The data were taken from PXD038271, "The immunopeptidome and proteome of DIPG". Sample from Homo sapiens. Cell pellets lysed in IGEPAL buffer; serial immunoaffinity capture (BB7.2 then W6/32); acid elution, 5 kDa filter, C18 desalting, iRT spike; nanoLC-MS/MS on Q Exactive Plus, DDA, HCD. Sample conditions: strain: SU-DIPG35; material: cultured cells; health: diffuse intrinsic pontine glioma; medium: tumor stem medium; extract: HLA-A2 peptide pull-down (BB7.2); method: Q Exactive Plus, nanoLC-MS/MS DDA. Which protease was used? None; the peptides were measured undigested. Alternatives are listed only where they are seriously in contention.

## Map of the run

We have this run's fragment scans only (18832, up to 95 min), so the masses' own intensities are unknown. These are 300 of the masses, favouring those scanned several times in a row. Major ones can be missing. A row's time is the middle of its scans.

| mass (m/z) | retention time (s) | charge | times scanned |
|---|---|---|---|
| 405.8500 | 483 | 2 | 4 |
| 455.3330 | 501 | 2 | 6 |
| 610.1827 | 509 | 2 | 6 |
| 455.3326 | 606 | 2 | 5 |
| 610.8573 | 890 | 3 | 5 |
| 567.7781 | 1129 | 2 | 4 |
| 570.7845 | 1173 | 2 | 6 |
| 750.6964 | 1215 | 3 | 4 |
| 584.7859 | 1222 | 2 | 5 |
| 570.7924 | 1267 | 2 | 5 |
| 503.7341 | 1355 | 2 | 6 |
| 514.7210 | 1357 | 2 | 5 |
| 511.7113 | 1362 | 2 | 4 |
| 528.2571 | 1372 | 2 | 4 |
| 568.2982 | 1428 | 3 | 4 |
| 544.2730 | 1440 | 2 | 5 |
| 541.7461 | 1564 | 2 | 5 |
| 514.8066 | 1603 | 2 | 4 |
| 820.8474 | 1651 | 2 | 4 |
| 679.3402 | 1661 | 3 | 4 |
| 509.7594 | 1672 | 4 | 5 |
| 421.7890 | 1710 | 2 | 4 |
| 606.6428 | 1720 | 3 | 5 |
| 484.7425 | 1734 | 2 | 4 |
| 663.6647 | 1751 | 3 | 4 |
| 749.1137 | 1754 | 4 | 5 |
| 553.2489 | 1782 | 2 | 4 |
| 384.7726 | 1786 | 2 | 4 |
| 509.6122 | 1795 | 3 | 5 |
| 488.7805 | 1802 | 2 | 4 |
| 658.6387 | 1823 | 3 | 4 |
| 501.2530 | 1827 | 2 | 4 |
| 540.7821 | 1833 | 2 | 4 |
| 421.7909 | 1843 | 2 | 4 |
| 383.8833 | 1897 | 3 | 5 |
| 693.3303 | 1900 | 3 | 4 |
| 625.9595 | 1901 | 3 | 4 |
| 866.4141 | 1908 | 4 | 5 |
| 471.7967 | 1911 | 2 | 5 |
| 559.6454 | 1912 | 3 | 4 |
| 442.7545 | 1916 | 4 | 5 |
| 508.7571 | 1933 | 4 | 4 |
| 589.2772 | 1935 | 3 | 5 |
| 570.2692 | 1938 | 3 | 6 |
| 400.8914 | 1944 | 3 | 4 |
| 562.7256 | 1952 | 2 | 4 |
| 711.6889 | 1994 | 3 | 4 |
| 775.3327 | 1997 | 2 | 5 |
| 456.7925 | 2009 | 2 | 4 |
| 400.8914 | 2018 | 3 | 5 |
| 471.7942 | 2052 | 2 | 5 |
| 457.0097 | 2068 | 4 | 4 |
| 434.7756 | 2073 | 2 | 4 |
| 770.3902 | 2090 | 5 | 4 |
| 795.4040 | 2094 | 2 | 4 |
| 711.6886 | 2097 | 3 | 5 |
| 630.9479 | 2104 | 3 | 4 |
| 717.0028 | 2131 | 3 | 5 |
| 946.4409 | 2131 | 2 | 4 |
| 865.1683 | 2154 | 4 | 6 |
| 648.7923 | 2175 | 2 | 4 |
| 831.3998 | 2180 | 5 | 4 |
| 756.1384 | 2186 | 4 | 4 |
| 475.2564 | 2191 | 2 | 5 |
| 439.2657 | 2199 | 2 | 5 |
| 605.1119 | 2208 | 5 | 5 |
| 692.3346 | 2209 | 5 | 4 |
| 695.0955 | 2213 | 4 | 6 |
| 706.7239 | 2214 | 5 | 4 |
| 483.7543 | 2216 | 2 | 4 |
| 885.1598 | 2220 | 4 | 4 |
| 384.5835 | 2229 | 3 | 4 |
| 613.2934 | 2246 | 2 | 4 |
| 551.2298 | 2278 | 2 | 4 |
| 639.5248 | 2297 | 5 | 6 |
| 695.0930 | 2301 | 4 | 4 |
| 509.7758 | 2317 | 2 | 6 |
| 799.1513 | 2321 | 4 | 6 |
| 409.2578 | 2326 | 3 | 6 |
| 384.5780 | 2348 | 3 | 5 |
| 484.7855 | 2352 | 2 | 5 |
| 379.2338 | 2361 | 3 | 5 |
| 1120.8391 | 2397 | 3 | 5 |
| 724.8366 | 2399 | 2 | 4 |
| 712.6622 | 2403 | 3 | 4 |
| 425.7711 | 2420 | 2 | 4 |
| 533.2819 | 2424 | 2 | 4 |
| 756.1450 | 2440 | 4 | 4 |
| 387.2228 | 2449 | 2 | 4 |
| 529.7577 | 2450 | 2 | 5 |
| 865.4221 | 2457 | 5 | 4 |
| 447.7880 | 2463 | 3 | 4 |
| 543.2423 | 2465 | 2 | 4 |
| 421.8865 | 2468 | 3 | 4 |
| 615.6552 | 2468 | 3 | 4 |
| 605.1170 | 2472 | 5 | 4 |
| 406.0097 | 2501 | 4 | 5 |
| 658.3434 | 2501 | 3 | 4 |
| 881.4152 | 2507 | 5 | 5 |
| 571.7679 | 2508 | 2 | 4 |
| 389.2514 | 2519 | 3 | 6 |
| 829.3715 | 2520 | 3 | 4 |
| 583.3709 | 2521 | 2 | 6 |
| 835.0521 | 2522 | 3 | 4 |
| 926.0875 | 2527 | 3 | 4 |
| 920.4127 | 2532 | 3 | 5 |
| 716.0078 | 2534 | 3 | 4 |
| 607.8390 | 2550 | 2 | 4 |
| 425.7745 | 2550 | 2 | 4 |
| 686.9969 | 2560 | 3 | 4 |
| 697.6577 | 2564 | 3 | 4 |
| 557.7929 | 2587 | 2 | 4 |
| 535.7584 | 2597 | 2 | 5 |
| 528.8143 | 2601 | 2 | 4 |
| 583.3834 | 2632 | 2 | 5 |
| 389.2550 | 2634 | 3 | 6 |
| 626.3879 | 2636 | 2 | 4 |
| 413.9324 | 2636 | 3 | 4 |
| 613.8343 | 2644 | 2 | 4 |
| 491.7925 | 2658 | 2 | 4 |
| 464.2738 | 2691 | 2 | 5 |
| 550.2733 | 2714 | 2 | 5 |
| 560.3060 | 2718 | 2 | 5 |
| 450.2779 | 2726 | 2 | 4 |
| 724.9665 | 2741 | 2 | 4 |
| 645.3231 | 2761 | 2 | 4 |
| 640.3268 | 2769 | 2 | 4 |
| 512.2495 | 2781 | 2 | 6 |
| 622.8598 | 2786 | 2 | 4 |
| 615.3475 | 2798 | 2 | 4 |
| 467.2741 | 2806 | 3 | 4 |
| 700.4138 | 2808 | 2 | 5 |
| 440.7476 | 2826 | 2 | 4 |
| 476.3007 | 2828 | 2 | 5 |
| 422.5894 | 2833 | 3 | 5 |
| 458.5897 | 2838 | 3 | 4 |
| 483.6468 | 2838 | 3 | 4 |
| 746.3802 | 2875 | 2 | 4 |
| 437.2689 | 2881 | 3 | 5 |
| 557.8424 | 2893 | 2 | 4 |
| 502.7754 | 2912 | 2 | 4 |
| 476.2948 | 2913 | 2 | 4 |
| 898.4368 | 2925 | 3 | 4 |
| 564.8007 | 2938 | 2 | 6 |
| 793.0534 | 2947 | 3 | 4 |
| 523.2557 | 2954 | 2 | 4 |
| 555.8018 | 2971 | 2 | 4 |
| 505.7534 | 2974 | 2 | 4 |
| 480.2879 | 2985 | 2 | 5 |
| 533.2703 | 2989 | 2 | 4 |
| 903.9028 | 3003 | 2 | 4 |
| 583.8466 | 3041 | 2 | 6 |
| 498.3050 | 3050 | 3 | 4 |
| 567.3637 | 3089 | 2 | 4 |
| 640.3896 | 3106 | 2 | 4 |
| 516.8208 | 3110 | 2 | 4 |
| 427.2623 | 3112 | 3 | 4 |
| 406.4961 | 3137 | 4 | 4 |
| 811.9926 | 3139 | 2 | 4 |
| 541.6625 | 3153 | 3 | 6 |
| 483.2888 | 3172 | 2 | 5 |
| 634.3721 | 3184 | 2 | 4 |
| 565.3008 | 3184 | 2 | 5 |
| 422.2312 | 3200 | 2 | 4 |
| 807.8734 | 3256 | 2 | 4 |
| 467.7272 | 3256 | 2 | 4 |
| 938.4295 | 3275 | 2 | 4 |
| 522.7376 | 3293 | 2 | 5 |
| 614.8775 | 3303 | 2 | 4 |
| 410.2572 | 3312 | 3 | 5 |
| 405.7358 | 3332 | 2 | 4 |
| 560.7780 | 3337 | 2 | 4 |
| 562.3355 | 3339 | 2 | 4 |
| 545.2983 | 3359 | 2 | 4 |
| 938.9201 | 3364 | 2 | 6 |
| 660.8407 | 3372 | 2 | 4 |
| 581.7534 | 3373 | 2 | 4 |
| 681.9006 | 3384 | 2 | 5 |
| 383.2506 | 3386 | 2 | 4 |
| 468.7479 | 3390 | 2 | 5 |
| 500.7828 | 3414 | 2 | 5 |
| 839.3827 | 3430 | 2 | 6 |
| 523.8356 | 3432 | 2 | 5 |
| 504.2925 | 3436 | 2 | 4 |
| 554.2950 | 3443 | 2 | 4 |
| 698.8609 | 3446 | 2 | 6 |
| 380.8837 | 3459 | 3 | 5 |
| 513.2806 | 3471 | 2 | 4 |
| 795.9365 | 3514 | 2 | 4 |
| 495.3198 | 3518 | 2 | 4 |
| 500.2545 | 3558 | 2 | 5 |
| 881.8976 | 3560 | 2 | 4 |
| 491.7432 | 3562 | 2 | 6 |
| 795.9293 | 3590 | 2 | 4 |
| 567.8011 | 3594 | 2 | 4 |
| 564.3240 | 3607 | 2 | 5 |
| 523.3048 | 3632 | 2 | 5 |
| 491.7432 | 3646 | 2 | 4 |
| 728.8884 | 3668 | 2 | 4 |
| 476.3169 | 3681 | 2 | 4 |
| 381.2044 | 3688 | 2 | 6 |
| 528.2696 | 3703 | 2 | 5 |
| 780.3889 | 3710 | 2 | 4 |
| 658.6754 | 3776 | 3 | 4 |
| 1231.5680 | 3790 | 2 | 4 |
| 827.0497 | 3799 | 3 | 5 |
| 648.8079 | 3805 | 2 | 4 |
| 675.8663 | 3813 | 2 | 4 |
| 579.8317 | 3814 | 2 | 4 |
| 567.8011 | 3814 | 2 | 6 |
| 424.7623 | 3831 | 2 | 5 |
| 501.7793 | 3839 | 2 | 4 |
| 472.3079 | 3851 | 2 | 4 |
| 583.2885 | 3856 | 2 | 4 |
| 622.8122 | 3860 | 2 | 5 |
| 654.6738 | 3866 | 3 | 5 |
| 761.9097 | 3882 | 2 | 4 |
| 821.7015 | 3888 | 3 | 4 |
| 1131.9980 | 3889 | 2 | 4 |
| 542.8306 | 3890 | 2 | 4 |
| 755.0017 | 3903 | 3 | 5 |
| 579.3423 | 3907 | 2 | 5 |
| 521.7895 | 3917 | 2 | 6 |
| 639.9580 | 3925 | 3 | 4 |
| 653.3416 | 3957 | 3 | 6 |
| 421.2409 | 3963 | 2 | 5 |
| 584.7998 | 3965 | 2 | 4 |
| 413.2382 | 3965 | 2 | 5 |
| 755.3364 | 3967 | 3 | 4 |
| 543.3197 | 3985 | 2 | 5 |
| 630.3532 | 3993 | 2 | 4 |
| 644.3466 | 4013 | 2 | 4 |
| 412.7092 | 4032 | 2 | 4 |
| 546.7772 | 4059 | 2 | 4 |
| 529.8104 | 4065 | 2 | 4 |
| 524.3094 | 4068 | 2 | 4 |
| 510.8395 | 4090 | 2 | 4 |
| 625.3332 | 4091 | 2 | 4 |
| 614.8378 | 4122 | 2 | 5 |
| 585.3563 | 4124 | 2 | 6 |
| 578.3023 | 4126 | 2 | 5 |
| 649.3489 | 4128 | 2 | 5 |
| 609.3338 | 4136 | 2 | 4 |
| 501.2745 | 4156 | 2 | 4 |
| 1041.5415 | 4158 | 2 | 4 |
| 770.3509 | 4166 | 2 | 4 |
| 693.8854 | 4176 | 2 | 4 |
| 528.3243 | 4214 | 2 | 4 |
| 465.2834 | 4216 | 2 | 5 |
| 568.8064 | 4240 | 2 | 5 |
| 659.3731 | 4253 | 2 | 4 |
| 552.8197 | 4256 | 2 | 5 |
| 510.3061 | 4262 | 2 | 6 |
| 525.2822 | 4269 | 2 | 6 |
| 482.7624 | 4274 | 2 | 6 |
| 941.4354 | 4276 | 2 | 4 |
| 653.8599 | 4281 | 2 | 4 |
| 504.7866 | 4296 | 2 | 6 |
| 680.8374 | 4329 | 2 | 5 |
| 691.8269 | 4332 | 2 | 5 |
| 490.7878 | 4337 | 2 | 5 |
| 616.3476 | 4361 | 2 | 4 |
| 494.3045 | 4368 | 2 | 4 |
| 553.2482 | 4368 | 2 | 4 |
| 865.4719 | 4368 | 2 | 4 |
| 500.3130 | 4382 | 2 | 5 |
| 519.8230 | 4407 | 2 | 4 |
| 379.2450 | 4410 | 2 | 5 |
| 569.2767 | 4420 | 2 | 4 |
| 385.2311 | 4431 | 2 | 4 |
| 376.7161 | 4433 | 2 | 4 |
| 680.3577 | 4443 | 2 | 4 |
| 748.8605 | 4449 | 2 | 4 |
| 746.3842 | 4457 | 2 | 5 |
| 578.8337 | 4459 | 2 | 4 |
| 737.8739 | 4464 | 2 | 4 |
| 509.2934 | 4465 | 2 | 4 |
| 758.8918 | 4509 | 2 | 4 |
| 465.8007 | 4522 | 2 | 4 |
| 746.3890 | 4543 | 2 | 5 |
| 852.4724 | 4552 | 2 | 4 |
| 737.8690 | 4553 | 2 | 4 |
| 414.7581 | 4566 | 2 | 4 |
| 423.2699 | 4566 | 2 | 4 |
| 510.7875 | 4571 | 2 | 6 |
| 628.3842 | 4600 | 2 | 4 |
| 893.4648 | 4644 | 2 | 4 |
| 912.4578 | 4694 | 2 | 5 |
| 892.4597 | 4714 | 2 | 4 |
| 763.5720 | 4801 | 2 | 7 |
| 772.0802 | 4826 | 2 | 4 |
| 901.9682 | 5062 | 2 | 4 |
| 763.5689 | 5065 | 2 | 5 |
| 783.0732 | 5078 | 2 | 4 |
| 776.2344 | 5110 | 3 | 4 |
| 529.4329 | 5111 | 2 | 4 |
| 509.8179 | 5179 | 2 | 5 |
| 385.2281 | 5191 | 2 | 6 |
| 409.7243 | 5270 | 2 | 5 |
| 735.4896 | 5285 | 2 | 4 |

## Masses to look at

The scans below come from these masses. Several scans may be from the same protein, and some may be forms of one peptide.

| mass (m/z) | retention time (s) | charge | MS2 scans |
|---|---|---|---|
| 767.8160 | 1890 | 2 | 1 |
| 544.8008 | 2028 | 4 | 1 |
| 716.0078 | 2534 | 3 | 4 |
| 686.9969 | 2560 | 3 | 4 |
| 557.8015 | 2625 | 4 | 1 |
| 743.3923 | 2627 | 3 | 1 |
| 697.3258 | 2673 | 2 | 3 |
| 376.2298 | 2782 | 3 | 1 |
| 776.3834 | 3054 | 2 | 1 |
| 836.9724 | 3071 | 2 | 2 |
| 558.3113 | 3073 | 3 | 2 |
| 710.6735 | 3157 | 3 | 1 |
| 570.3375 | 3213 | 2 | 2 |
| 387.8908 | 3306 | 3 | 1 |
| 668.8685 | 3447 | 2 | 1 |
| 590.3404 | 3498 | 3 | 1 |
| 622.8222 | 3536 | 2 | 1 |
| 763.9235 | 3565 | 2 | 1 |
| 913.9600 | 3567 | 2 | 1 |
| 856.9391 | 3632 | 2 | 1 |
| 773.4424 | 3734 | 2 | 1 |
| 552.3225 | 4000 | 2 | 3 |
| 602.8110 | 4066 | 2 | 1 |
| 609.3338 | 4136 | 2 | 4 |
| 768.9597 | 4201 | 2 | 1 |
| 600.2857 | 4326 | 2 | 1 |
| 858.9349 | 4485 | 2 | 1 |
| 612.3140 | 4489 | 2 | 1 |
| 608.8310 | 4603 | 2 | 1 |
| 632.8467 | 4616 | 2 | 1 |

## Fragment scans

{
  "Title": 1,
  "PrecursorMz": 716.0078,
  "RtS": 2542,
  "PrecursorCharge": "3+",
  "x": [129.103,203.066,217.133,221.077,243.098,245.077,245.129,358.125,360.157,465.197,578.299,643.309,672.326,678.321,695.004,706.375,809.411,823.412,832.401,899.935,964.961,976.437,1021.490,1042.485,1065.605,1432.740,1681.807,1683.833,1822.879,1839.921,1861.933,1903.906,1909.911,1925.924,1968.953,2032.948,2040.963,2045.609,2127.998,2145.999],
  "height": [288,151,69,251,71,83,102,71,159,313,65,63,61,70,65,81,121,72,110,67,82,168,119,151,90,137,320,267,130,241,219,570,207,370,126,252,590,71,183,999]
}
Marked peaks: 2145.999 [precursor], 2040.963 [b17], 1903.906 [y16], 1925.924 [b16], 1681.807 [b14], 465.197 [y4], 2032.948 [y17], 221.077 [y2], 1839.921 [y16-64], 1861.933 [b16-64], 976.437 [b8], 360.157 [int. PFD], 1042.485 [y9], 203.066 [y2-18], 1968.953 [y17-64], 832.401 [b14-18^2+], 245.129 [int. PF], 245.077 [int. ED], 706.375 [y12^2+], 243.098 [b2], 358.125 [b3], 678.321 [y17^3+], 217.133 [int. PF-28]
Proposed peptide: [Acetyl]-AEDM[Oxidation]ETKIKNYKTAPFDS (prob. 99%)
Protein: Cytochrome c oxidase subunit 6B1 (COX6B1, P14854)

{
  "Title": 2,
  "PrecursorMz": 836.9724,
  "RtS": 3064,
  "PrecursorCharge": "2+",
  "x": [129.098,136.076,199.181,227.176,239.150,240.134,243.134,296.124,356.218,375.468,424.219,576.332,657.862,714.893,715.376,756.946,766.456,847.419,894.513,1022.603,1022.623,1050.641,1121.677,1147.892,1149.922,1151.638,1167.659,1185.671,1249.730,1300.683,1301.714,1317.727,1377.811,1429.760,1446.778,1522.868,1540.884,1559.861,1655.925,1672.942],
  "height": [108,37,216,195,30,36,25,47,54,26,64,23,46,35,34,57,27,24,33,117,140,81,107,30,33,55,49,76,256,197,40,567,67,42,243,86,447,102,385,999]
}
Marked peaks: 1672.942 [precursor], 1317.727 [y11], 1540.884 [b13], 1249.730 [b11], 1446.778 [y12], 199.181 [a2], 1300.683 [y11-17], 227.176 [b2], 1121.677 [b10], 1559.861 [y13], 1522.868 [b13-18], 1050.641 [b9], 1377.811 [b12], 424.219 [y3], 356.218 [b3], 296.124 [y2], 1429.760 [y12-17], 136.076 [imm(Y)], 714.893 [y12-18^2+], 715.376 [y12-17^2+], 243.134 [int. IE], 847.419 [y7-17]
Proposed peptide: IIEPSLRQLAQKYN (prob. 99%)
Protein: Ubiquitin-ribosomal protein eL40 fusion protein (UBA52, P62987)

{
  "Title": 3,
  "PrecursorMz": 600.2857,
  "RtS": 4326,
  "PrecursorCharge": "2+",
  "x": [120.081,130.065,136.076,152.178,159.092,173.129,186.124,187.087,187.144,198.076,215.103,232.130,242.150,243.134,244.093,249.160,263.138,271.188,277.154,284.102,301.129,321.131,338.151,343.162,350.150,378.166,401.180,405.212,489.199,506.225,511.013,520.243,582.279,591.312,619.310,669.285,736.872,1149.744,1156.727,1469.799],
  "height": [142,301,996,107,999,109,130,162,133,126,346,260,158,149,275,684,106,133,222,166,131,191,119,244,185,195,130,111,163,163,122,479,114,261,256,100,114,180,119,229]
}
Marked peaks: 159.092 [imm(W)], 136.076 [imm(Y)], 249.160 [a2], 520.243 [b4], 215.103 [y2-17], 244.093 [int. QD], 591.312 [a5], 232.130 [y2], 619.310 [b5], 343.162 [int. QDV], 277.154 [b2], 378.166 [int. DVY], 350.150 [int. YW], 506.225 [int. QDVY], 242.150 [int. IQ], 301.129 [int. WN], 401.180 [y3-17], 405.212 [b3], 263.138 [int. VY]
Proposed peptide: YIQDVYWNV (prob. 99%)
Protein: GPI alpha-1,6-mannosyltransferase 2 (PIGV, Q9NUD9)

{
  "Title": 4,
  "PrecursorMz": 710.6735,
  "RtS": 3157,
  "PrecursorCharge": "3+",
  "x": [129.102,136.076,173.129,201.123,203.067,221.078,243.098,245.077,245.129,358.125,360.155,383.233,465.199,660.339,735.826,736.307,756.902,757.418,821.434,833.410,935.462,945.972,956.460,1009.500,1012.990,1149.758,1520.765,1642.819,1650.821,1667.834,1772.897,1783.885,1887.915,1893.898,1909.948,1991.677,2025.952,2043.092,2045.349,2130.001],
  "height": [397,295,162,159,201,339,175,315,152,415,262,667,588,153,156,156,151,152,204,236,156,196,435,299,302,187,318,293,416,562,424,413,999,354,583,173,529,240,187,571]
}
Against scan 1, this peptide measures about 16.00 Da lighter. Recurring here: scan 1's b2, b3, y2 and y4. Shifted by that mass: that scan's b16 to 1909.948, y16 to 1887.915.
Marked peaks: 1887.915 [y16], 465.199 [y4], 1909.948 [b16], 2130.001 [precursor], 1772.897 [y15], 358.125 [b3], 221.078 [y2], 1012.990 [b17^2+], 136.076 [imm(Y)], 360.155 [int. PFD], 833.410 [b14^2+], 821.434 [y14^2+], 203.067 [y2-18], 243.098 [b2], 935.462 [y16-18^2+], 756.902 [y13^2+]
Proposed peptide: [Acetyl]-AEDMETKIKNYKTAPFDS (prob. 90%)
Protein: Cytochrome c oxidase subunit 6B1 (COX6B1, P14854)

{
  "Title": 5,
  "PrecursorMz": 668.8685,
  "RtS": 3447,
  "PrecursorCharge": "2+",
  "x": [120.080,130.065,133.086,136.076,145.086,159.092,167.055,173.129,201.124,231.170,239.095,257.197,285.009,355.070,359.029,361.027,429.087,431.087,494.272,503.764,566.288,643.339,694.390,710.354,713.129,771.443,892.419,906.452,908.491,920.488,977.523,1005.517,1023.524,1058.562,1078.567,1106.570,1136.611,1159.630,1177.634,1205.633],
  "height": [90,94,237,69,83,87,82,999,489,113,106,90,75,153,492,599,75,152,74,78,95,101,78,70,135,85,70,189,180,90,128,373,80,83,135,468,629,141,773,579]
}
Marked peaks: 173.129 [a2], 1177.634 [a10], 1136.611 [y9], 1205.633 [b10], 201.124 [b2], 1106.570 [b9], 1005.517 [y8-18], 908.491 [y7], 1078.567 [a9], 231.170 [y2], 643.339 [y5], 566.288 [b5], 920.488 [b8], 159.092 [imm(W)], 771.443 [y6], 1023.524 [y8], 694.390 [b6], 494.272 [int. LDHK]
Proposed peptide: TVLDHKPEWVL (prob. 99%)
Protein: ATP-dependent RNA helicase DHX15 (DHX15, O43143)

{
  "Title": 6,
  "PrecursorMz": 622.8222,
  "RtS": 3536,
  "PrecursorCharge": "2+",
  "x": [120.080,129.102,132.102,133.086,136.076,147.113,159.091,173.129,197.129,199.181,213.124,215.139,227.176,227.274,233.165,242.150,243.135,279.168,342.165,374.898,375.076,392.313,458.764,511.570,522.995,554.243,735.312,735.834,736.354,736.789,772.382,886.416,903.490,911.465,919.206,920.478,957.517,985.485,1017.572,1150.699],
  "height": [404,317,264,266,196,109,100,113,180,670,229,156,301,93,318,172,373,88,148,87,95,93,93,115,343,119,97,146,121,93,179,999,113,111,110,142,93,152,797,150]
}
Marked peaks: 886.416 [b8], 243.135 [y2-17], 132.102 [y1], 213.124 [b2], 242.150 [y2-18], 985.485 [b9], 342.165 [b3], 554.243 [b5-18]
Proposed peptide: [Acetyl]-GLETEKADVQL (prob. 99%)
Protein: Caveolin-2 (CAV2, P51636)

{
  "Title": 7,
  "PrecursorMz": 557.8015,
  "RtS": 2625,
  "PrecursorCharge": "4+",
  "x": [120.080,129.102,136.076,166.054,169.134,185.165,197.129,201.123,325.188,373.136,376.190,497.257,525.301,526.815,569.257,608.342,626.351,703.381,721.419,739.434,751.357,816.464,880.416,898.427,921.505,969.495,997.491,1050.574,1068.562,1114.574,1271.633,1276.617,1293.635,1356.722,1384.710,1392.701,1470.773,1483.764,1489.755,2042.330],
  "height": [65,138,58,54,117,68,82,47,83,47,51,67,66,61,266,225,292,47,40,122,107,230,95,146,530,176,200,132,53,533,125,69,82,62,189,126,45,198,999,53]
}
Marked peaks: 1489.755 [y13], 921.505 [y8], 626.351 [b6], 569.257 [int. PVQED], 608.342 [b6-18], 1392.701 [y12], 739.434 [b7], 169.134 [int. PV-28], 325.188 [int. PVQ], 1293.635 [y11], 197.129 [int. PV], 1276.617 [y11-17], 497.257 [y13^3+], 525.301 [b5], 136.076 [imm(Y)], 373.136 [int. QED], 703.381 [int. PKKAYD], 201.123 [y2-18], 721.419 [b7-18]
Proposed peptide: AEKPVTLPVQEDPKKAYDLS (prob. 90%)
Protein: Very large A-kinase anchor protein (CRYBG3, Q68DQ2)

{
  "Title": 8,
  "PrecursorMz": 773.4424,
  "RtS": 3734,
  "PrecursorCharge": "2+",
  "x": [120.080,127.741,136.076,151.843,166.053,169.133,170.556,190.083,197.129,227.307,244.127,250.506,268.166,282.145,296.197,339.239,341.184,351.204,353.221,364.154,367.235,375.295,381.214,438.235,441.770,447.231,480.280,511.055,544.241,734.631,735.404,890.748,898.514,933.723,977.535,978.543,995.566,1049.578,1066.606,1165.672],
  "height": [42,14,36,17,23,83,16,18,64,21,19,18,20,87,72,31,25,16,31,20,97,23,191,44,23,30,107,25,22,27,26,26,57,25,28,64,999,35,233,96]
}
Marked peaks: 995.566 [y10], 1066.606 [y11], 381.214 [b4], 480.280 [b5], 367.235 [int. APVV], 1165.672 [y12], 282.145 [b3], 169.133 [int. PV-28], 296.197 [int. PVV], 978.543 [y10-17], 197.129 [int. PV], 898.514 [y9], 1049.578 [y11-17], 353.221 [a4], 447.231 [y4], 268.166 [int. APV], 351.204 [int. PPGV]
Proposed peptide: [Acetyl]-AAPVVAPPGVVVSRAN (prob. 90%)
Protein: Translation initiation factor eIF2B subunit epsilon (EIF2B5, Q13144)

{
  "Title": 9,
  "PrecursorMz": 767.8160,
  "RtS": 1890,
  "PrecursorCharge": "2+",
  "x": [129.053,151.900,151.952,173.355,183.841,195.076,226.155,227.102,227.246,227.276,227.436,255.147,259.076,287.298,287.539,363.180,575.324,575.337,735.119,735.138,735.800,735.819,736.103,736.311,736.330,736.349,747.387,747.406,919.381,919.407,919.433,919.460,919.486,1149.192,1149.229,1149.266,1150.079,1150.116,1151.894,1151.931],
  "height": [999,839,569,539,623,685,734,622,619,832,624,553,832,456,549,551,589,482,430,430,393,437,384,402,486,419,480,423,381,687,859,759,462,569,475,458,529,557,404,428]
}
Marked peaks: 919.433 [y10], 259.076 [b2], 195.076 [b2-64], 255.147 [y2], 747.387 [y8], 735.819 [precursor-64^2+]
Proposed peptide: [Gln->pyro-Glu]-QM[Oxidation]QGGDGDGGALGHHV (prob. 90%)
Protein: Septin-2 (SEPTIN2, Q15019)

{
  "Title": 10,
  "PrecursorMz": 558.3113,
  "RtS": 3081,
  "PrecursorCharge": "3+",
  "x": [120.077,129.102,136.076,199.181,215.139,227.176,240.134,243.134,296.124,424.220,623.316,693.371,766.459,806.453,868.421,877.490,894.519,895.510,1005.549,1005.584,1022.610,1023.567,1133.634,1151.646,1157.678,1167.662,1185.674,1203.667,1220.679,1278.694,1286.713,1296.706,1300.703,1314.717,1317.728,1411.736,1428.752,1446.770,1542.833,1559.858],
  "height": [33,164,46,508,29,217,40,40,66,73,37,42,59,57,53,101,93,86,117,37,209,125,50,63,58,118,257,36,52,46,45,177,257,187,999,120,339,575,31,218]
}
The same neutral mass as scan 2, in a different charge state and at about the same time. Recurring here: that scan's b2, y2, y3, y11, y12 and y13.
Marked peaks: 1317.728 [y11], 1446.770 [y12], 199.181 [a2], 1428.752 [y12-18], 1300.703 [y11-17], 1559.858 [y13], 227.176 [b2], 424.220 [y3], 296.124 [y2], 1220.679 [y10], 136.076 [imm(Y)], 243.134 [int. IE], 623.316 [y5], 1542.833 [y13-17], 215.139 [int. IE-28]
Proposed peptide: IIEPSLRQLAQKYN (prob. 99%)
Protein: Ubiquitin-ribosomal protein eL40 fusion protein (UBA52, P62987)

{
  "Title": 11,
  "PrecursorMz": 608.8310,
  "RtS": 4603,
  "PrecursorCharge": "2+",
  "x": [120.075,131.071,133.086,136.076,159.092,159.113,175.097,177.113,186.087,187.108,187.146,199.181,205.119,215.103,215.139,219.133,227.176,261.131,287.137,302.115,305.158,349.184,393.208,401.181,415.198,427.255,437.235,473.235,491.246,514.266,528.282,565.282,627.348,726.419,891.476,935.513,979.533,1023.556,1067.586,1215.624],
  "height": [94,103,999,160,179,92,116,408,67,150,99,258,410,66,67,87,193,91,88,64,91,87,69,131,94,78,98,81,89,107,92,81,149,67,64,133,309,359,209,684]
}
Marked peaks: 205.119 [y2], 199.181 [a2], 227.176 [b2], 159.092 [imm(W)], 187.108 [y2-18], 627.348 [b5], 401.181 [int. WDV], 514.266 [int. LWDV], 415.198 [int. LWD], 528.282 [b4], 491.246 [y5], 287.137 [int. TGQ], 473.235 [y5-18], 726.419 [b6]
Proposed peptide: LLWDVVTGQSV (prob. 99%)
Protein: WD repeat-containing protein 31 (WDR31, Q8NA23)

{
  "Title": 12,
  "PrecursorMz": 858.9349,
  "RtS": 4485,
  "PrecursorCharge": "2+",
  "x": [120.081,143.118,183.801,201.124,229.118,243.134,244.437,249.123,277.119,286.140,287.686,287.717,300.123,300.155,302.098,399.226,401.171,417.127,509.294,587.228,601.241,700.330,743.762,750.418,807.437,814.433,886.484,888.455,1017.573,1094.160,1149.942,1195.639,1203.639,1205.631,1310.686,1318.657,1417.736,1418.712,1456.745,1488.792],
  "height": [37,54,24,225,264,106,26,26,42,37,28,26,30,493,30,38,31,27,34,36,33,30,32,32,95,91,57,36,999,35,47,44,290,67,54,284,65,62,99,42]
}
Marked peaks: 1017.573 [y9], 300.155 [b3], 1203.639 [y11], 1318.657 [y12], 229.118 [b2], 201.124 [a2], 243.134 [y2-18], 1456.745 [b14], 807.437 [y7], 1205.631 [b12-17], 1417.736 [y13], 1488.792 [y14], 277.119 [int. FE], 399.226 [b4], 120.081 [imm(F)], 286.140 [int. AVD], 509.294 [y9^2+], 750.418 [y6], 401.171 [int. VDGE], 302.098 [int. DGE], 249.123 [int. FE-28]
Proposed peptide: DIAVDGEPLGRVSFEL (prob. 99%)
Protein: Peptidyl-prolyl cis-trans isomerase A (PPIA, P62937)

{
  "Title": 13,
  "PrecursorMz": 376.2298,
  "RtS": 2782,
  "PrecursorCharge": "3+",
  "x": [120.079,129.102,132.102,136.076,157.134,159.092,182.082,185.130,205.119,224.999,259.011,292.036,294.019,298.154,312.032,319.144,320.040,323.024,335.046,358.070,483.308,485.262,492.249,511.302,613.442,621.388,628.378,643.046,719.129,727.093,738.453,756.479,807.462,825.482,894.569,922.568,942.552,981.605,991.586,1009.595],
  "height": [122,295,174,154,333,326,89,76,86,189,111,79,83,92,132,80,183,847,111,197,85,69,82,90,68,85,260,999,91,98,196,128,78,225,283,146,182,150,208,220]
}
Marked peaks: 157.134 [a2], 159.092 [imm(W)], 894.569 [a8], 628.378 [y6], 1009.595 [b9], 991.586 [b9-18], 738.453 [y7-18], 942.552 [y8], 981.605 [a9], 922.568 [b8], 756.479 [y7], 205.119 [y2], 185.130 [b2]
Proposed peptide: ALWKGRPLSV (prob. 99%)
Protein: tRNA (uracil-5-)-methyltransferase homolog A (TRMT2A, Q8IZ69)

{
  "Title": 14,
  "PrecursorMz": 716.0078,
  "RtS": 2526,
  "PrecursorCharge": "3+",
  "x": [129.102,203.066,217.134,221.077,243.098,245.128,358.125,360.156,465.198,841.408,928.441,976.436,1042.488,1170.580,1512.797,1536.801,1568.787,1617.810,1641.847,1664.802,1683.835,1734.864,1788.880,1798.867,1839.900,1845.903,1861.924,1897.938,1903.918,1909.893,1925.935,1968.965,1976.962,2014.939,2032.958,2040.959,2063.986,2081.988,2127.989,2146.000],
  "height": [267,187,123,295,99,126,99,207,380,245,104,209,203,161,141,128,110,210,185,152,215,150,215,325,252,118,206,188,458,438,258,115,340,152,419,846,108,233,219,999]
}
The same precursor as scan 1 and at about the same time. Shared peaks include scan 1's b8, b16, b17, y2, y4, y9, y16 and y17.
Marked peaks: 2146.000 [precursor], 2040.959 [b17], 1903.918 [y16], 2032.958 [y17], 465.198 [y4], 1976.962 [b17-64], 221.077 [y2], 1925.935 [b16], 841.408 [b14^2+], 1788.880 [y15], 1617.810 [b14-64], 976.436 [b8], 360.156 [int. PFD], 1861.924 [b16-64], 1042.488 [y9], 1897.938 [a16], 203.066 [y2-18], 1641.847 [y14], 1170.580 [y10], 2014.939 [y17-18], 1512.797 [y13], 245.128 [int. PF], 217.134 [int. PF-28], 1968.965 [y17-64], 928.441 [y8], 358.125 [b3], 243.098 [b2]
Proposed peptide: [Acetyl]-AEDM[Oxidation]ETKIKNYKTAPFDS (prob. 99%)
Protein: Cytochrome c oxidase subunit 6B1 (COX6B1, P14854)

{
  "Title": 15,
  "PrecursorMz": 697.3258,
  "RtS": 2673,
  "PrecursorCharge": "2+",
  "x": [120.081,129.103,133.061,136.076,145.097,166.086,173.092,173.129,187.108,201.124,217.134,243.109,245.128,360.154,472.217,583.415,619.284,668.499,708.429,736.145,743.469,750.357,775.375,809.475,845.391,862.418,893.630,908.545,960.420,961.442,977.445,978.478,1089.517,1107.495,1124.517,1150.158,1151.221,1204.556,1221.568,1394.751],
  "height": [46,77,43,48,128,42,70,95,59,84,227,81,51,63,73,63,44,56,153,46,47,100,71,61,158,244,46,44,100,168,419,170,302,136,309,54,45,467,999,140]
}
Marked peaks: 1221.568 [y10], 977.445 [y8], 1124.517 [y9], 862.418 [y7], 217.134 [int. PF-28], 845.391 [y7-17], 1107.495 [y9-17], 145.097 [a2], 750.357 [int. PFDSRF], 960.420 [y8-17], 243.109 [y2-18], 472.217 [y4], 775.375 [b7], 173.092 [b2], 360.154 [int. PFD], 245.128 [int. PF], 120.081 [imm(F)], 133.061 [y1]
Proposed peptide: TAPFDSRFPNQN (prob. 99%)
Protein: Cytochrome c oxidase subunit 6B1 (COX6B1, P14854)

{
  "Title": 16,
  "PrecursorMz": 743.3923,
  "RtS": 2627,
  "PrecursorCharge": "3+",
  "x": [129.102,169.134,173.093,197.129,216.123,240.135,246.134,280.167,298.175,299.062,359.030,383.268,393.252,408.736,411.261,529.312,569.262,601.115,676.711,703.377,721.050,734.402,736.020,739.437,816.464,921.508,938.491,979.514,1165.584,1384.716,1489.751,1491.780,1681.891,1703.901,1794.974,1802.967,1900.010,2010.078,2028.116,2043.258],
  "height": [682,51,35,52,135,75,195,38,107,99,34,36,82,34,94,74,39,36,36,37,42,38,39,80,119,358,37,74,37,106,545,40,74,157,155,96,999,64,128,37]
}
Same neutral mass as scan 7, at another charge and at about the same time. Shared peaks include that scan's b7, y8 and y13.
Marked peaks: 1900.010 [y17], 1489.751 [y13], 921.508 [y8], 1703.901 [y15], 2028.116 [y18], 1802.967 [y16], 411.261 [int. PVTL], 739.437 [b7], 2010.078 [b18], 197.129 [int. PV], 169.134 [int. PV-28], 569.262 [int. PVQED], 1165.584 [y10], 676.711 [y18^3+], 173.093 [a2]
Proposed peptide: AEKPVTLPVQEDPKKAYDLS (prob. 90%)
Protein: Very large A-kinase anchor protein (CRYBG3, Q68DQ2)

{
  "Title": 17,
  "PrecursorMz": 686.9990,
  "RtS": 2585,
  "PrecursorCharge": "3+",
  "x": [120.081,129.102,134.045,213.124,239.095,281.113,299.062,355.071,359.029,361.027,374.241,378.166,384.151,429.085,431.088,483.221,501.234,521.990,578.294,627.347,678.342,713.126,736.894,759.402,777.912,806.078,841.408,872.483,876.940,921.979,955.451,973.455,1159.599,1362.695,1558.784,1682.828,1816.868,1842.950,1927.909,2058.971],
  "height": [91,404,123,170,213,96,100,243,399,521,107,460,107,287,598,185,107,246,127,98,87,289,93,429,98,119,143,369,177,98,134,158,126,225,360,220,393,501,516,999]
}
Against scan 1, this peptide measures about 87.03 Da lighter. Shifted by that mass: that scan's y2 to 134.045 (y1 here), y4 to 378.166 (y3 here), y9 to 955.451 (y8 here), y16 to 1816.868 (y15 here).
Marked peaks: 2058.971 [precursor], 1927.909 [y16-18], 378.166 [y3], 1816.868 [y15], 973.455 [y16^2+], 841.408 [y7], 955.451 [y8], 134.045 [y1], 777.912 [y13^2+], 281.113 [y2], 120.081 [imm(F)], 678.342 [y6]
Proposed peptide: [Acetyl]-AEDM[Oxidation]ETKIKNYKTAPFD (prob. 99%)
Protein: Cytochrome c oxidase subunit 6B1 (COX6B1, P14854)

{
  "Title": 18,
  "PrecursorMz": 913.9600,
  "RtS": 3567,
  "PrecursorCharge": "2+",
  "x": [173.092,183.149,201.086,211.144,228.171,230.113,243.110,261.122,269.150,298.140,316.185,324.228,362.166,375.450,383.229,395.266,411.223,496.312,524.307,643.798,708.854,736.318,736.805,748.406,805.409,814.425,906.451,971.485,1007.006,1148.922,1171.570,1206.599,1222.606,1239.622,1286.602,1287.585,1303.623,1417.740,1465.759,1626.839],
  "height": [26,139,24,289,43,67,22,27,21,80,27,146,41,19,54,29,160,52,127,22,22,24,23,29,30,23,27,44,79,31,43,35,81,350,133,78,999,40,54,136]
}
Marked peaks: 1303.623 [y10], 1239.622 [y10-64], 211.144 [int. PL], 411.223 [b4], 324.228 [int. PLL], 183.149 [int. PL-28], 1626.839 [y13], 1286.602 [y10-17], 524.307 [b5], 298.140 [b3], 230.113 [int. QT], 383.229 [a4], 1465.759 [b12], 496.312 [a5], 362.166 [y3], 1206.599 [b10-18], 805.409 [y13-17^2+], 261.122 [y2], 906.451 [y7], 173.092 [a2], 201.086 [b2], 643.798 [y10-17^2+], 243.110 [y2-18], 708.854 [y11^2+]
Proposed peptide: AEPLLPWNRM[Oxidation]LQTQN (prob. 99%)
Protein: 5'-3' exoribonuclease 2 (XRN2, Q9H0D6)

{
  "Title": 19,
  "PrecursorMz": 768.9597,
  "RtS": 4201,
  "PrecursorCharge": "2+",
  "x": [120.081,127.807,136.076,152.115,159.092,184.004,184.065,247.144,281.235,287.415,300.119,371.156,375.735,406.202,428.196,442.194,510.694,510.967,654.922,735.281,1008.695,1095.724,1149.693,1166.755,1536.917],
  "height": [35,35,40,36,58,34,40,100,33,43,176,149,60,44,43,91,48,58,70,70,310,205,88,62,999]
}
Marked peaks: 1536.917 [precursor], 1008.695 [y9], 1095.724 [y10], 300.119 [b3], 371.156 [b4], 442.194 [b5], 654.922 [y13^2+], 1166.755 [y11]
Proposed peptide: [Acetyl]-ADAAASPVGKRLLLL (prob. 90%)
Protein: Lysine-specific demethylase 3B (KDM3B, Q7LBC6)

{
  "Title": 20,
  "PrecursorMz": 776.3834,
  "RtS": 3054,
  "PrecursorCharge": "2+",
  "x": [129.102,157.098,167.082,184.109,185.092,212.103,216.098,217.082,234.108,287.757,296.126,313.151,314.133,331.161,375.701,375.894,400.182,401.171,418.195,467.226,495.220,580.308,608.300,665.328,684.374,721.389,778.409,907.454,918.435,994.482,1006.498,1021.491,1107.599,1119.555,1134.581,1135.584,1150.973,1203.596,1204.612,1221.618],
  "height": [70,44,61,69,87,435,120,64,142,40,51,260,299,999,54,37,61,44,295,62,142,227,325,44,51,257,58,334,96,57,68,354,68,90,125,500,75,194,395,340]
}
Marked peaks: 331.161 [y3], 212.103 [int. PN], 1021.491 [b9], 1221.618 [b11], 907.454 [b8], 608.300 [b5], 314.133 [y3-17], 418.195 [y4], 313.151 [y3-18], 721.389 [b6], 580.308 [a5], 1203.596 [b11-18], 495.220 [b4], 234.108 [y2], 1134.581 [b10], 216.098 [y2-18], 185.092 [int. SP], 184.109 [int. PN-28], 217.082 [y2-17], 467.226 [a4], 167.082 [int. SP-18], 400.182 [y4-18], 778.409 [b7], 401.171 [y4-17], 157.098 [int. SP-28]
Proposed peptide: LEDHILGENISPNT (prob. 99%)
Protein: DENN domain-containing protein 4C (DENND4C, Q5VZ89)

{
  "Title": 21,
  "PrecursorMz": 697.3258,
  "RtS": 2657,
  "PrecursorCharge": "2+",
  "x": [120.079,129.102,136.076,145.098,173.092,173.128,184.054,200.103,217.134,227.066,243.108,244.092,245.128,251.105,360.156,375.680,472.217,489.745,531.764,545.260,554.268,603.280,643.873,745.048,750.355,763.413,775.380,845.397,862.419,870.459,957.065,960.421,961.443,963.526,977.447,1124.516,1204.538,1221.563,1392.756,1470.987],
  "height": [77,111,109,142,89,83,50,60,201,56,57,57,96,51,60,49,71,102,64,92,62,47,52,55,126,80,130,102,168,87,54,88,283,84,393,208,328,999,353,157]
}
Same precursor as scan 15 and at about the same time. Recurring here: scan 15's b2, b7, y4, y7, y8, y9 and y10.
Marked peaks: 1221.563 [y10], 977.447 [y8], 1204.538 [y10-17], 1124.516 [y9], 217.134 [int. PF-28], 862.419 [y7], 145.098 [a2], 775.380 [b7], 750.355 [int. PFDSRF], 845.397 [y7-17], 245.128 [int. PF], 173.092 [b2], 960.421 [y8-17], 472.217 [y4], 360.156 [int. PFD], 243.108 [y2-18], 244.092 [y2-17]
Proposed peptide: TAPFDSRFPNQN (prob. 99%)
Protein: Cytochrome c oxidase subunit 6B1 (COX6B1, P14854)

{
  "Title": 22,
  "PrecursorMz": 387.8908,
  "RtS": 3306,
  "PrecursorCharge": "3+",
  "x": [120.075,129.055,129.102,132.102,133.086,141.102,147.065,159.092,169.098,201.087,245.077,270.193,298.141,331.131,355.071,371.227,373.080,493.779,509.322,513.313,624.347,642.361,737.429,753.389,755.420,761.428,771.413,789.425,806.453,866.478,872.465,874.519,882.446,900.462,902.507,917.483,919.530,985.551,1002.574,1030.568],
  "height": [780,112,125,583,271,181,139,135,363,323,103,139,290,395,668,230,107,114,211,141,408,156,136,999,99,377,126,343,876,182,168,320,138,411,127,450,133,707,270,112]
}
Marked peaks: 132.102 [y1], 917.483 [b7], 900.462 [b7-17], 624.347 [b5-18], 761.428 [a6], 789.425 [b6], 1002.574 [a8], 642.361 [b5], 513.313 [b4], 270.193 [b2], 771.413 [b6-18], 1030.568 [b8]
Proposed peptide: RIKDEFQLL (prob. 99%)
Protein: TLE family member 5 (TLE5, Q08117)

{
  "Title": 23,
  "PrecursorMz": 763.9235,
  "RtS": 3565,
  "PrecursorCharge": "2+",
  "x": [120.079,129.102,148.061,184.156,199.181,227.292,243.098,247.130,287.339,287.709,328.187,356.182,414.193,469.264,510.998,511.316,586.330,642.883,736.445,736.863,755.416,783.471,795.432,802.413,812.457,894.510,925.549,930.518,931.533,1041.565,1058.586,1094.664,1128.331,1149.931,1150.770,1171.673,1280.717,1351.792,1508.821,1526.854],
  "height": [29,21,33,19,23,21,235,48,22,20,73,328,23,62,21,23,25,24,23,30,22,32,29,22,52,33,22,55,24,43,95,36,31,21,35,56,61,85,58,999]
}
Marked peaks: 1526.854 [precursor], 356.182 [b3], 243.098 [b2], 1058.586 [y9], 328.187 [a3], 469.264 [b4], 1280.717 [b11], 1171.673 [y10], 930.518 [y8], 247.130 [y2], 1041.565 [y9-17], 1094.664 [b9], 148.061 [y1], 586.330 [y10^2+], 642.883 [y11^2+], 755.416 [precursor-17^2+]
Proposed peptide: [Acetyl]-AELIQKKLQGEVE (prob. 99%)
Protein: Prefoldin subunit 6 (PFDN6, O15212)

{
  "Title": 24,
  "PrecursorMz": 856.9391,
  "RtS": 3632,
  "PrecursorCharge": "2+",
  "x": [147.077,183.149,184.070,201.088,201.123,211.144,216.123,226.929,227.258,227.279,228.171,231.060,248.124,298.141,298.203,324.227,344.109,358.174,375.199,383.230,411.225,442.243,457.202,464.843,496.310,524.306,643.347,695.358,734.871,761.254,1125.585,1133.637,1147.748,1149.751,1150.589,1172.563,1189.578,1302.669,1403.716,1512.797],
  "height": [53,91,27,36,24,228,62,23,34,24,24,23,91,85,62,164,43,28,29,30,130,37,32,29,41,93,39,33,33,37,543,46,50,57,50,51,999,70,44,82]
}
Against scan 18, this peptide measures about 114.04 Da lighter. Recurring here: scan 18's b2, b3, b4 and b5. Moved by the same mass: scan 18's y2 to 147.077 (y1 here), y3 to 248.124 (y2 here), y10 to 1189.578 (y9 here), y13 to 1512.797 (y12 here).
Marked peaks: 1189.578 [y9], 1125.585 [y9-64], 211.144 [int. PL], 324.227 [int. PLL], 411.225 [b4], 524.306 [b5], 248.124 [y2], 183.149 [int. PL-28], 298.141 [b3], 1512.797 [y12], 1302.669 [y10], 147.077 [y1], 1172.563 [y9-17], 201.088 [b2], 383.230 [a4], 358.174 [y3-18]
Proposed peptide: AEPLLPWNRM[Oxidation]LQTQ (prob. 90%)
Protein: 5'-3' exoribonuclease 2 (XRN2, Q9H0D6)

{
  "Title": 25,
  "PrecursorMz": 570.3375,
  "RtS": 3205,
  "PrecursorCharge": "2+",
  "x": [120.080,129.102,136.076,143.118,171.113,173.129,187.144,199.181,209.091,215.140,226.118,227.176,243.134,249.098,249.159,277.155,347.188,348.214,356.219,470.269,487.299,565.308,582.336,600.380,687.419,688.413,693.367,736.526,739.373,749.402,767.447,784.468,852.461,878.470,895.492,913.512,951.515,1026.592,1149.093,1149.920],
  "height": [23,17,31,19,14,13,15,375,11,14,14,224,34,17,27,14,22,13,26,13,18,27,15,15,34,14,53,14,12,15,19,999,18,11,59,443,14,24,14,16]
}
Relative to scan 10, the neutral mass is about 533.25 Da lighter. Recurring here: that scan's b2. Moved by the same mass: that scan's y10 to 687.419 (y6 here), y11 to 784.468 (y7 here), y12 to 913.512 (y8 here), y13 to 1026.592 (y9 here).
Marked peaks: 784.468 [y7], 913.512 [y8], 199.181 [a2], 227.176 [b2], 895.492 [y8-18], 687.419 [y6], 243.134 [int. IE], 356.219 [b3], 1026.592 [y9], 767.447 [y7-17], 487.299 [y4], 582.336 [int. PSLRQ], 600.380 [y5], 215.140 [int. IE-28], 470.269 [y4-17]
Proposed peptide: IIEPSLRQLA (prob. 99%)
Protein: Ubiquitin-ribosomal protein eL40 fusion protein (UBA52, P62987)

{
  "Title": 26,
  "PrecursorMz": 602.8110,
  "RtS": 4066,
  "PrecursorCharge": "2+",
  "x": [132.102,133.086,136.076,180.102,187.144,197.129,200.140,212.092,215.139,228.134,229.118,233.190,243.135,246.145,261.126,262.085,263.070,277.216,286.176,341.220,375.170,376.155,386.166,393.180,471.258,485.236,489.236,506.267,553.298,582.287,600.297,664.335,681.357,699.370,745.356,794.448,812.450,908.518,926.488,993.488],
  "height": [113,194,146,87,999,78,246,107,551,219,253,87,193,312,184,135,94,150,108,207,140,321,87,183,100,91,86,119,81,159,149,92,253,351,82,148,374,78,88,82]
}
Marked peaks: 187.144 [a2], 215.139 [b2], 812.450 [b8], 699.370 [b7], 376.155 [y3-17], 246.145 [y2], 229.118 [y2-17], 681.357 [b7-18], 228.134 [y2-18], 261.126 [int. LM[Oxidation]], 393.180 [y3], 582.287 [b6-18], 600.297 [b6], 794.448 [b8-18], 375.170 [y3-18], 262.085 [int. M[Oxidation]N], 506.267 [y4], 132.102 [y1], 286.176 [b3], 471.258 [b5], 386.166 [int. AGQE], 489.236 [y4-17], 197.129 [b2-18]
Proposed peptide: TLAGQEVLM[Oxidation]NL (prob. 99%)
Protein: Inactive phospholipid phosphatase 7 (PLPP7, Q8NBV4)

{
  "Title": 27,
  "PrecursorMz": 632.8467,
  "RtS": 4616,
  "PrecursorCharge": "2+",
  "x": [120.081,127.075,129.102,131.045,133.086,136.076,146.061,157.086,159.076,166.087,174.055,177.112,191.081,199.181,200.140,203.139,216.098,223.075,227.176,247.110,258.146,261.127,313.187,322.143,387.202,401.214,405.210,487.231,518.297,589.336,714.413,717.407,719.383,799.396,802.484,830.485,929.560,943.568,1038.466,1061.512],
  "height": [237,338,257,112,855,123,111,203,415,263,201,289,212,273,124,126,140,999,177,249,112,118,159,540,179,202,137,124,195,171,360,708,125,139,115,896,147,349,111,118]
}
Marked peaks: 223.075 [y2], 830.485 [b7], 717.407 [b6], 322.143 [y3], 159.076 [y2-64], 943.568 [b8], 199.181 [int. II-28], 247.110 [int. VM[Oxidation]], 518.297 [b4], 387.202 [b3-18], 227.176 [int. II], 589.336 [b5], 313.187 [int. LAQ], 405.210 [b3], 136.076 [imm(Y)], 802.484 [a7], 258.146 [y3-64]
Proposed peptide: [Acetyl]-AKYLAQIIVM[Oxidation]G (prob. 98%)
Protein: Mitochondrial import inner membrane translocase subunit TIM16 (PAM16, Q9Y3D7)

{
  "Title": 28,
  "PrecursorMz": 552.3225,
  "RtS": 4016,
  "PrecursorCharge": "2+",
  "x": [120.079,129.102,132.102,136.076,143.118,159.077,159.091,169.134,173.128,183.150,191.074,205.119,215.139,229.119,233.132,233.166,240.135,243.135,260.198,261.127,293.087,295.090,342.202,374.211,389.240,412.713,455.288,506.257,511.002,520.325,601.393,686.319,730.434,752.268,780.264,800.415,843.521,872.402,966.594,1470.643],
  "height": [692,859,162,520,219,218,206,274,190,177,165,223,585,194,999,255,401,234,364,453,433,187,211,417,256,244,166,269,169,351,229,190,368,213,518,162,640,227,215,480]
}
Marked peaks: 233.132 [a2], 843.521 [y7], 261.127 [b2], 374.211 [b3], 730.434 [y6], 260.198 [y2], 520.325 [precursor-64^2+], 389.240 [y3], 601.393 [y5], 342.202 [int. IEV], 455.288 [int. LIEV], 132.102 [y1]
Proposed peptide: M[Oxidation]LIEVIEKL (prob. 99%)
Protein: AP-3 complex subunit beta-1 (AP3B1, O00203)

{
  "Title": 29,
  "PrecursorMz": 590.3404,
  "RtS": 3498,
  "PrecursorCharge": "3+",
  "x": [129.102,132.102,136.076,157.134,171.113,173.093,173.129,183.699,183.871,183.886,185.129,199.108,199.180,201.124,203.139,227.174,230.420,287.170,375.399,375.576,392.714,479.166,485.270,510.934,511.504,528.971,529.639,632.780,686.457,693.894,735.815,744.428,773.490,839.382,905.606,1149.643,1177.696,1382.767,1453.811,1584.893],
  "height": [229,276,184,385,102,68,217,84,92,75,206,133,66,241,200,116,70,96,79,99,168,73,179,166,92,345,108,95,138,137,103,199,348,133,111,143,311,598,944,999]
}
Marked peaks: 1584.893 [y15], 1453.811 [b14], 157.134 [a2], 773.490 [y7], 528.971 [y15^3+], 132.102 [y1], 201.124 [int. LS], 173.129 [int. LS-28], 185.129 [b2], 203.139 [y2], 744.428 [y14^2+], 686.457 [y6], 693.894 [y13^2+], 199.108 [int. PT], 227.174 [int. LL], 171.113 [int. GL], 287.170 [int. TGK], 199.180 [int. LL-28]
Proposed peptide: LAPTGKEEGLSTRLLAL (prob. 99%)
Protein: Vesicle-associated membrane protein-associated protein B/C (VAPB, O95292)

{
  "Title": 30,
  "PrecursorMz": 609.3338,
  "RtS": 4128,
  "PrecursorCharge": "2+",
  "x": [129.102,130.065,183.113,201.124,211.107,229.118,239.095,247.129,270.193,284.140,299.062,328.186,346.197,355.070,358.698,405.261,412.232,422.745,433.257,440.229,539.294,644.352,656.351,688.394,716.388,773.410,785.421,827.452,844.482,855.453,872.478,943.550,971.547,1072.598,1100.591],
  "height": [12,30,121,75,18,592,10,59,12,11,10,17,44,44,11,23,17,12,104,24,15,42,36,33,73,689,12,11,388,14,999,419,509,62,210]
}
Marked peaks: 872.478 [b7], 773.410 [b6], 229.118 [y2-18], 971.547 [b8], 943.550 [a8], 844.482 [a7], 1100.591 [b9], 433.257 [b3], 716.388 [b5], 1072.598 [a9], 247.129 [y2], 346.197 [y3], 688.394 [a5], 440.229 [int. PWGV], 405.261 [a3], 328.186 [y3-18], 539.294 [int. PWGVV], 855.453 [b7-17], 270.193 [b2], 785.421 [y7], 358.698 [b5^2+], 284.140 [int. PW]
Proposed peptide: RLYPWGVVEV (prob. 99%)
Protein: Septin-2 (SEPTIN2, Q15019)

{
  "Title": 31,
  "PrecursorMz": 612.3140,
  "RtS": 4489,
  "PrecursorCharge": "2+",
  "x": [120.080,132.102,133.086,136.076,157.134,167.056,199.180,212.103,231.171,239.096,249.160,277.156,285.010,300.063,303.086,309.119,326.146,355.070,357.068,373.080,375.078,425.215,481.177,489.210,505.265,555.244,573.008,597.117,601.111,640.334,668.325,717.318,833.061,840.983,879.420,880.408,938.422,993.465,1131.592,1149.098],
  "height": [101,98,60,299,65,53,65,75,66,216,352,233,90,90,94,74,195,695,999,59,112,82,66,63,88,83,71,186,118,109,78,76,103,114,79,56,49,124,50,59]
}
Marked peaks: 249.160 [a2], 136.076 [imm(Y)], 277.156 [b2], 326.146 [int. PNN], 993.465 [b8], 640.334 [a5], 132.102 [y1], 505.265 [b4], 425.215 [int. PNNV], 879.420 [b7], 668.325 [b5], 231.171 [y2], 489.210 [int. YPNN]
Proposed peptide: YLLDYPNNVL (prob. 99%)
Protein: Ankyrin repeat and KH domain-containing protein 1 (ANKHD1, Q8IWZ3)

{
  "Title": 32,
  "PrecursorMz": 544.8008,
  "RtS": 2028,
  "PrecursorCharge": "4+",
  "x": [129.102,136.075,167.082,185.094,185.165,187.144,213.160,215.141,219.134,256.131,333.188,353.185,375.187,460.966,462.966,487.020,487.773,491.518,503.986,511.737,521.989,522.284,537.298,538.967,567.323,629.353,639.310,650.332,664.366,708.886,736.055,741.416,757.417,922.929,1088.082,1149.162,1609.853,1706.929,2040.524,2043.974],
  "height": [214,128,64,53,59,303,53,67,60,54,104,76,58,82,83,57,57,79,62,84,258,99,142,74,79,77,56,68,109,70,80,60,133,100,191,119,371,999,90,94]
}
Marked peaks: 1706.929 [b18], 1609.853 [b17], 187.144 [a2], 129.102 [y1-18], 537.298 [b17^3+], 664.366 [b7], 567.323 [b6], 629.353 [y12^2+], 353.185 [int. PSAP], 215.141 [b2], 167.082 [int. PS-18], 256.131 [int. PSA], 185.094 [int. PS]
Proposed peptide: TLPSAPPPASAGLKSHPPPPEK (prob. 90%)
Protein: Negative regulator of P-body association (NBDY, A0A0U1RRE5)

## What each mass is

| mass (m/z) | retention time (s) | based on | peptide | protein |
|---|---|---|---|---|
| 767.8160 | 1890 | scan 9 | [Gln->pyro-Glu]-QM[Oxidation]QGGDGDGGALGHHV | SEPTIN2 |
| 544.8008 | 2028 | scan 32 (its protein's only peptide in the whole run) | TLPSAPPPASAGLKSHPPPPEK | NBDY (rests on one peptide) |
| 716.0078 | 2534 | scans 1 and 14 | [Acetyl]-AEDM[Oxidation]ETKIKNYKTAPFDS | COX6B1 |
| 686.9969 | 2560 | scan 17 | [Acetyl]-AEDM[Oxidation]ETKIKNYKTAPFD | COX6B1 |
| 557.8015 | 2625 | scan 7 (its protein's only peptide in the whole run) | AEKPVTLPVQEDPKKAYDLS | CRYBG3 (rests on one peptide) |
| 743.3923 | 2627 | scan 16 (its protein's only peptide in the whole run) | AEKPVTLPVQEDPKKAYDLS | CRYBG3 (rests on one peptide) |
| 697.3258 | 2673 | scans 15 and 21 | TAPFDSRFPNQN | COX6B1 |
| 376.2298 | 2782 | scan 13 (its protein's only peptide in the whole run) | ALWKGRPLSV | TRMT2A (rests on one peptide) |
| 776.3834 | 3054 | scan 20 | LEDHILGENISPNT | DENND4C |
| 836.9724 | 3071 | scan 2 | IIEPSLRQLAQKYN | UBA52 |
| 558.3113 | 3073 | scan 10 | IIEPSLRQLAQKYN | UBA52 |
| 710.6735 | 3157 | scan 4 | [Acetyl]-AEDMETKIKNYKTAPFDS | COX6B1 |
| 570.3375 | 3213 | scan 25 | IIEPSLRQLA | UBA52 |
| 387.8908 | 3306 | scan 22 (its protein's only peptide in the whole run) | RIKDEFQLL | TLE5 (rests on one peptide) |
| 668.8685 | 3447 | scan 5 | TVLDHKPEWVL | DHX15 |
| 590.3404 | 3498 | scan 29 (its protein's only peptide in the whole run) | LAPTGKEEGLSTRLLAL | VAPB (rests on one peptide) |
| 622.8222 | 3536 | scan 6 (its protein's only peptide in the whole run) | [Acetyl]-GLETEKADVQL | CAV2 (rests on one peptide) |
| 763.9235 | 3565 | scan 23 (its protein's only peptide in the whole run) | [Acetyl]-AELIQKKLQGEVE | PFDN6 (rests on one peptide) |
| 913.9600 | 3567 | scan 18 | AEPLLPWNRM[Oxidation]LQTQN | XRN2 |
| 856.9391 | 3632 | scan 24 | AEPLLPWNRM[Oxidation]LQTQ | XRN2 |
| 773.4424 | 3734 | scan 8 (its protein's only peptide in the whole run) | [Acetyl]-AAPVVAPPGVVVSRAN | EIF2B5 (rests on one peptide) |
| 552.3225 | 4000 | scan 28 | M[Oxidation]LIEVIEKL | AP3B1 |
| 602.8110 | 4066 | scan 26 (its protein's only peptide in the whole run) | TLAGQEVLM[Oxidation]NL | PLPP7 (rests on one peptide) |
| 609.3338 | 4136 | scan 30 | RLYPWGVVEV | SEPTIN2 |
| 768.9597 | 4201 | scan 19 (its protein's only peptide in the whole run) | [Acetyl]-ADAAASPVGKRLLLL | KDM3B (rests on one peptide) |
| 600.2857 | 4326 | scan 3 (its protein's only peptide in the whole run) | YIQDVYWNV | PIGV (rests on one peptide) |
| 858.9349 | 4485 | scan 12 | DIAVDGEPLGRVSFEL | PPIA |
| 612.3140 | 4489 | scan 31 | YLLDYPNNVL | ANKHD1 |
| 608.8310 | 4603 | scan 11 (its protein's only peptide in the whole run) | LLWDVVTGQSV | WDR31 (rests on one peptide) |
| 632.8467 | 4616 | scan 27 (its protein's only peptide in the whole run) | [Acetyl]-AKYLAQIIVM[Oxidation]G | PAM16 (rests on one peptide) |

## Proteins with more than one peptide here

- Scans 1, 4, 14, 15, 17 and 21: 3 peptides of Cytochrome c oxidase subunit 6B1 (COX6B1, P14854). These scans cover residues 2-25 of its 86 residues.
- Scans 2, 10 and 25: 2 peptides of Ubiquitin-ribosomal protein eL40 fusion protein (UBA52, P62987). These scans cover residues 77-90 of its 128 residues.
- Scans 9 and 30: 2 peptides of Septin-2 (SEPTIN2, Q15019). These scans cover residues 256-265 and 346-361 of its 361 residues.
- Scans 18 and 24: 2 peptides of 5'-3' exoribonuclease 2 (XRN2, Q9H0D6). These scans cover residues 887-901 of its 950 residues.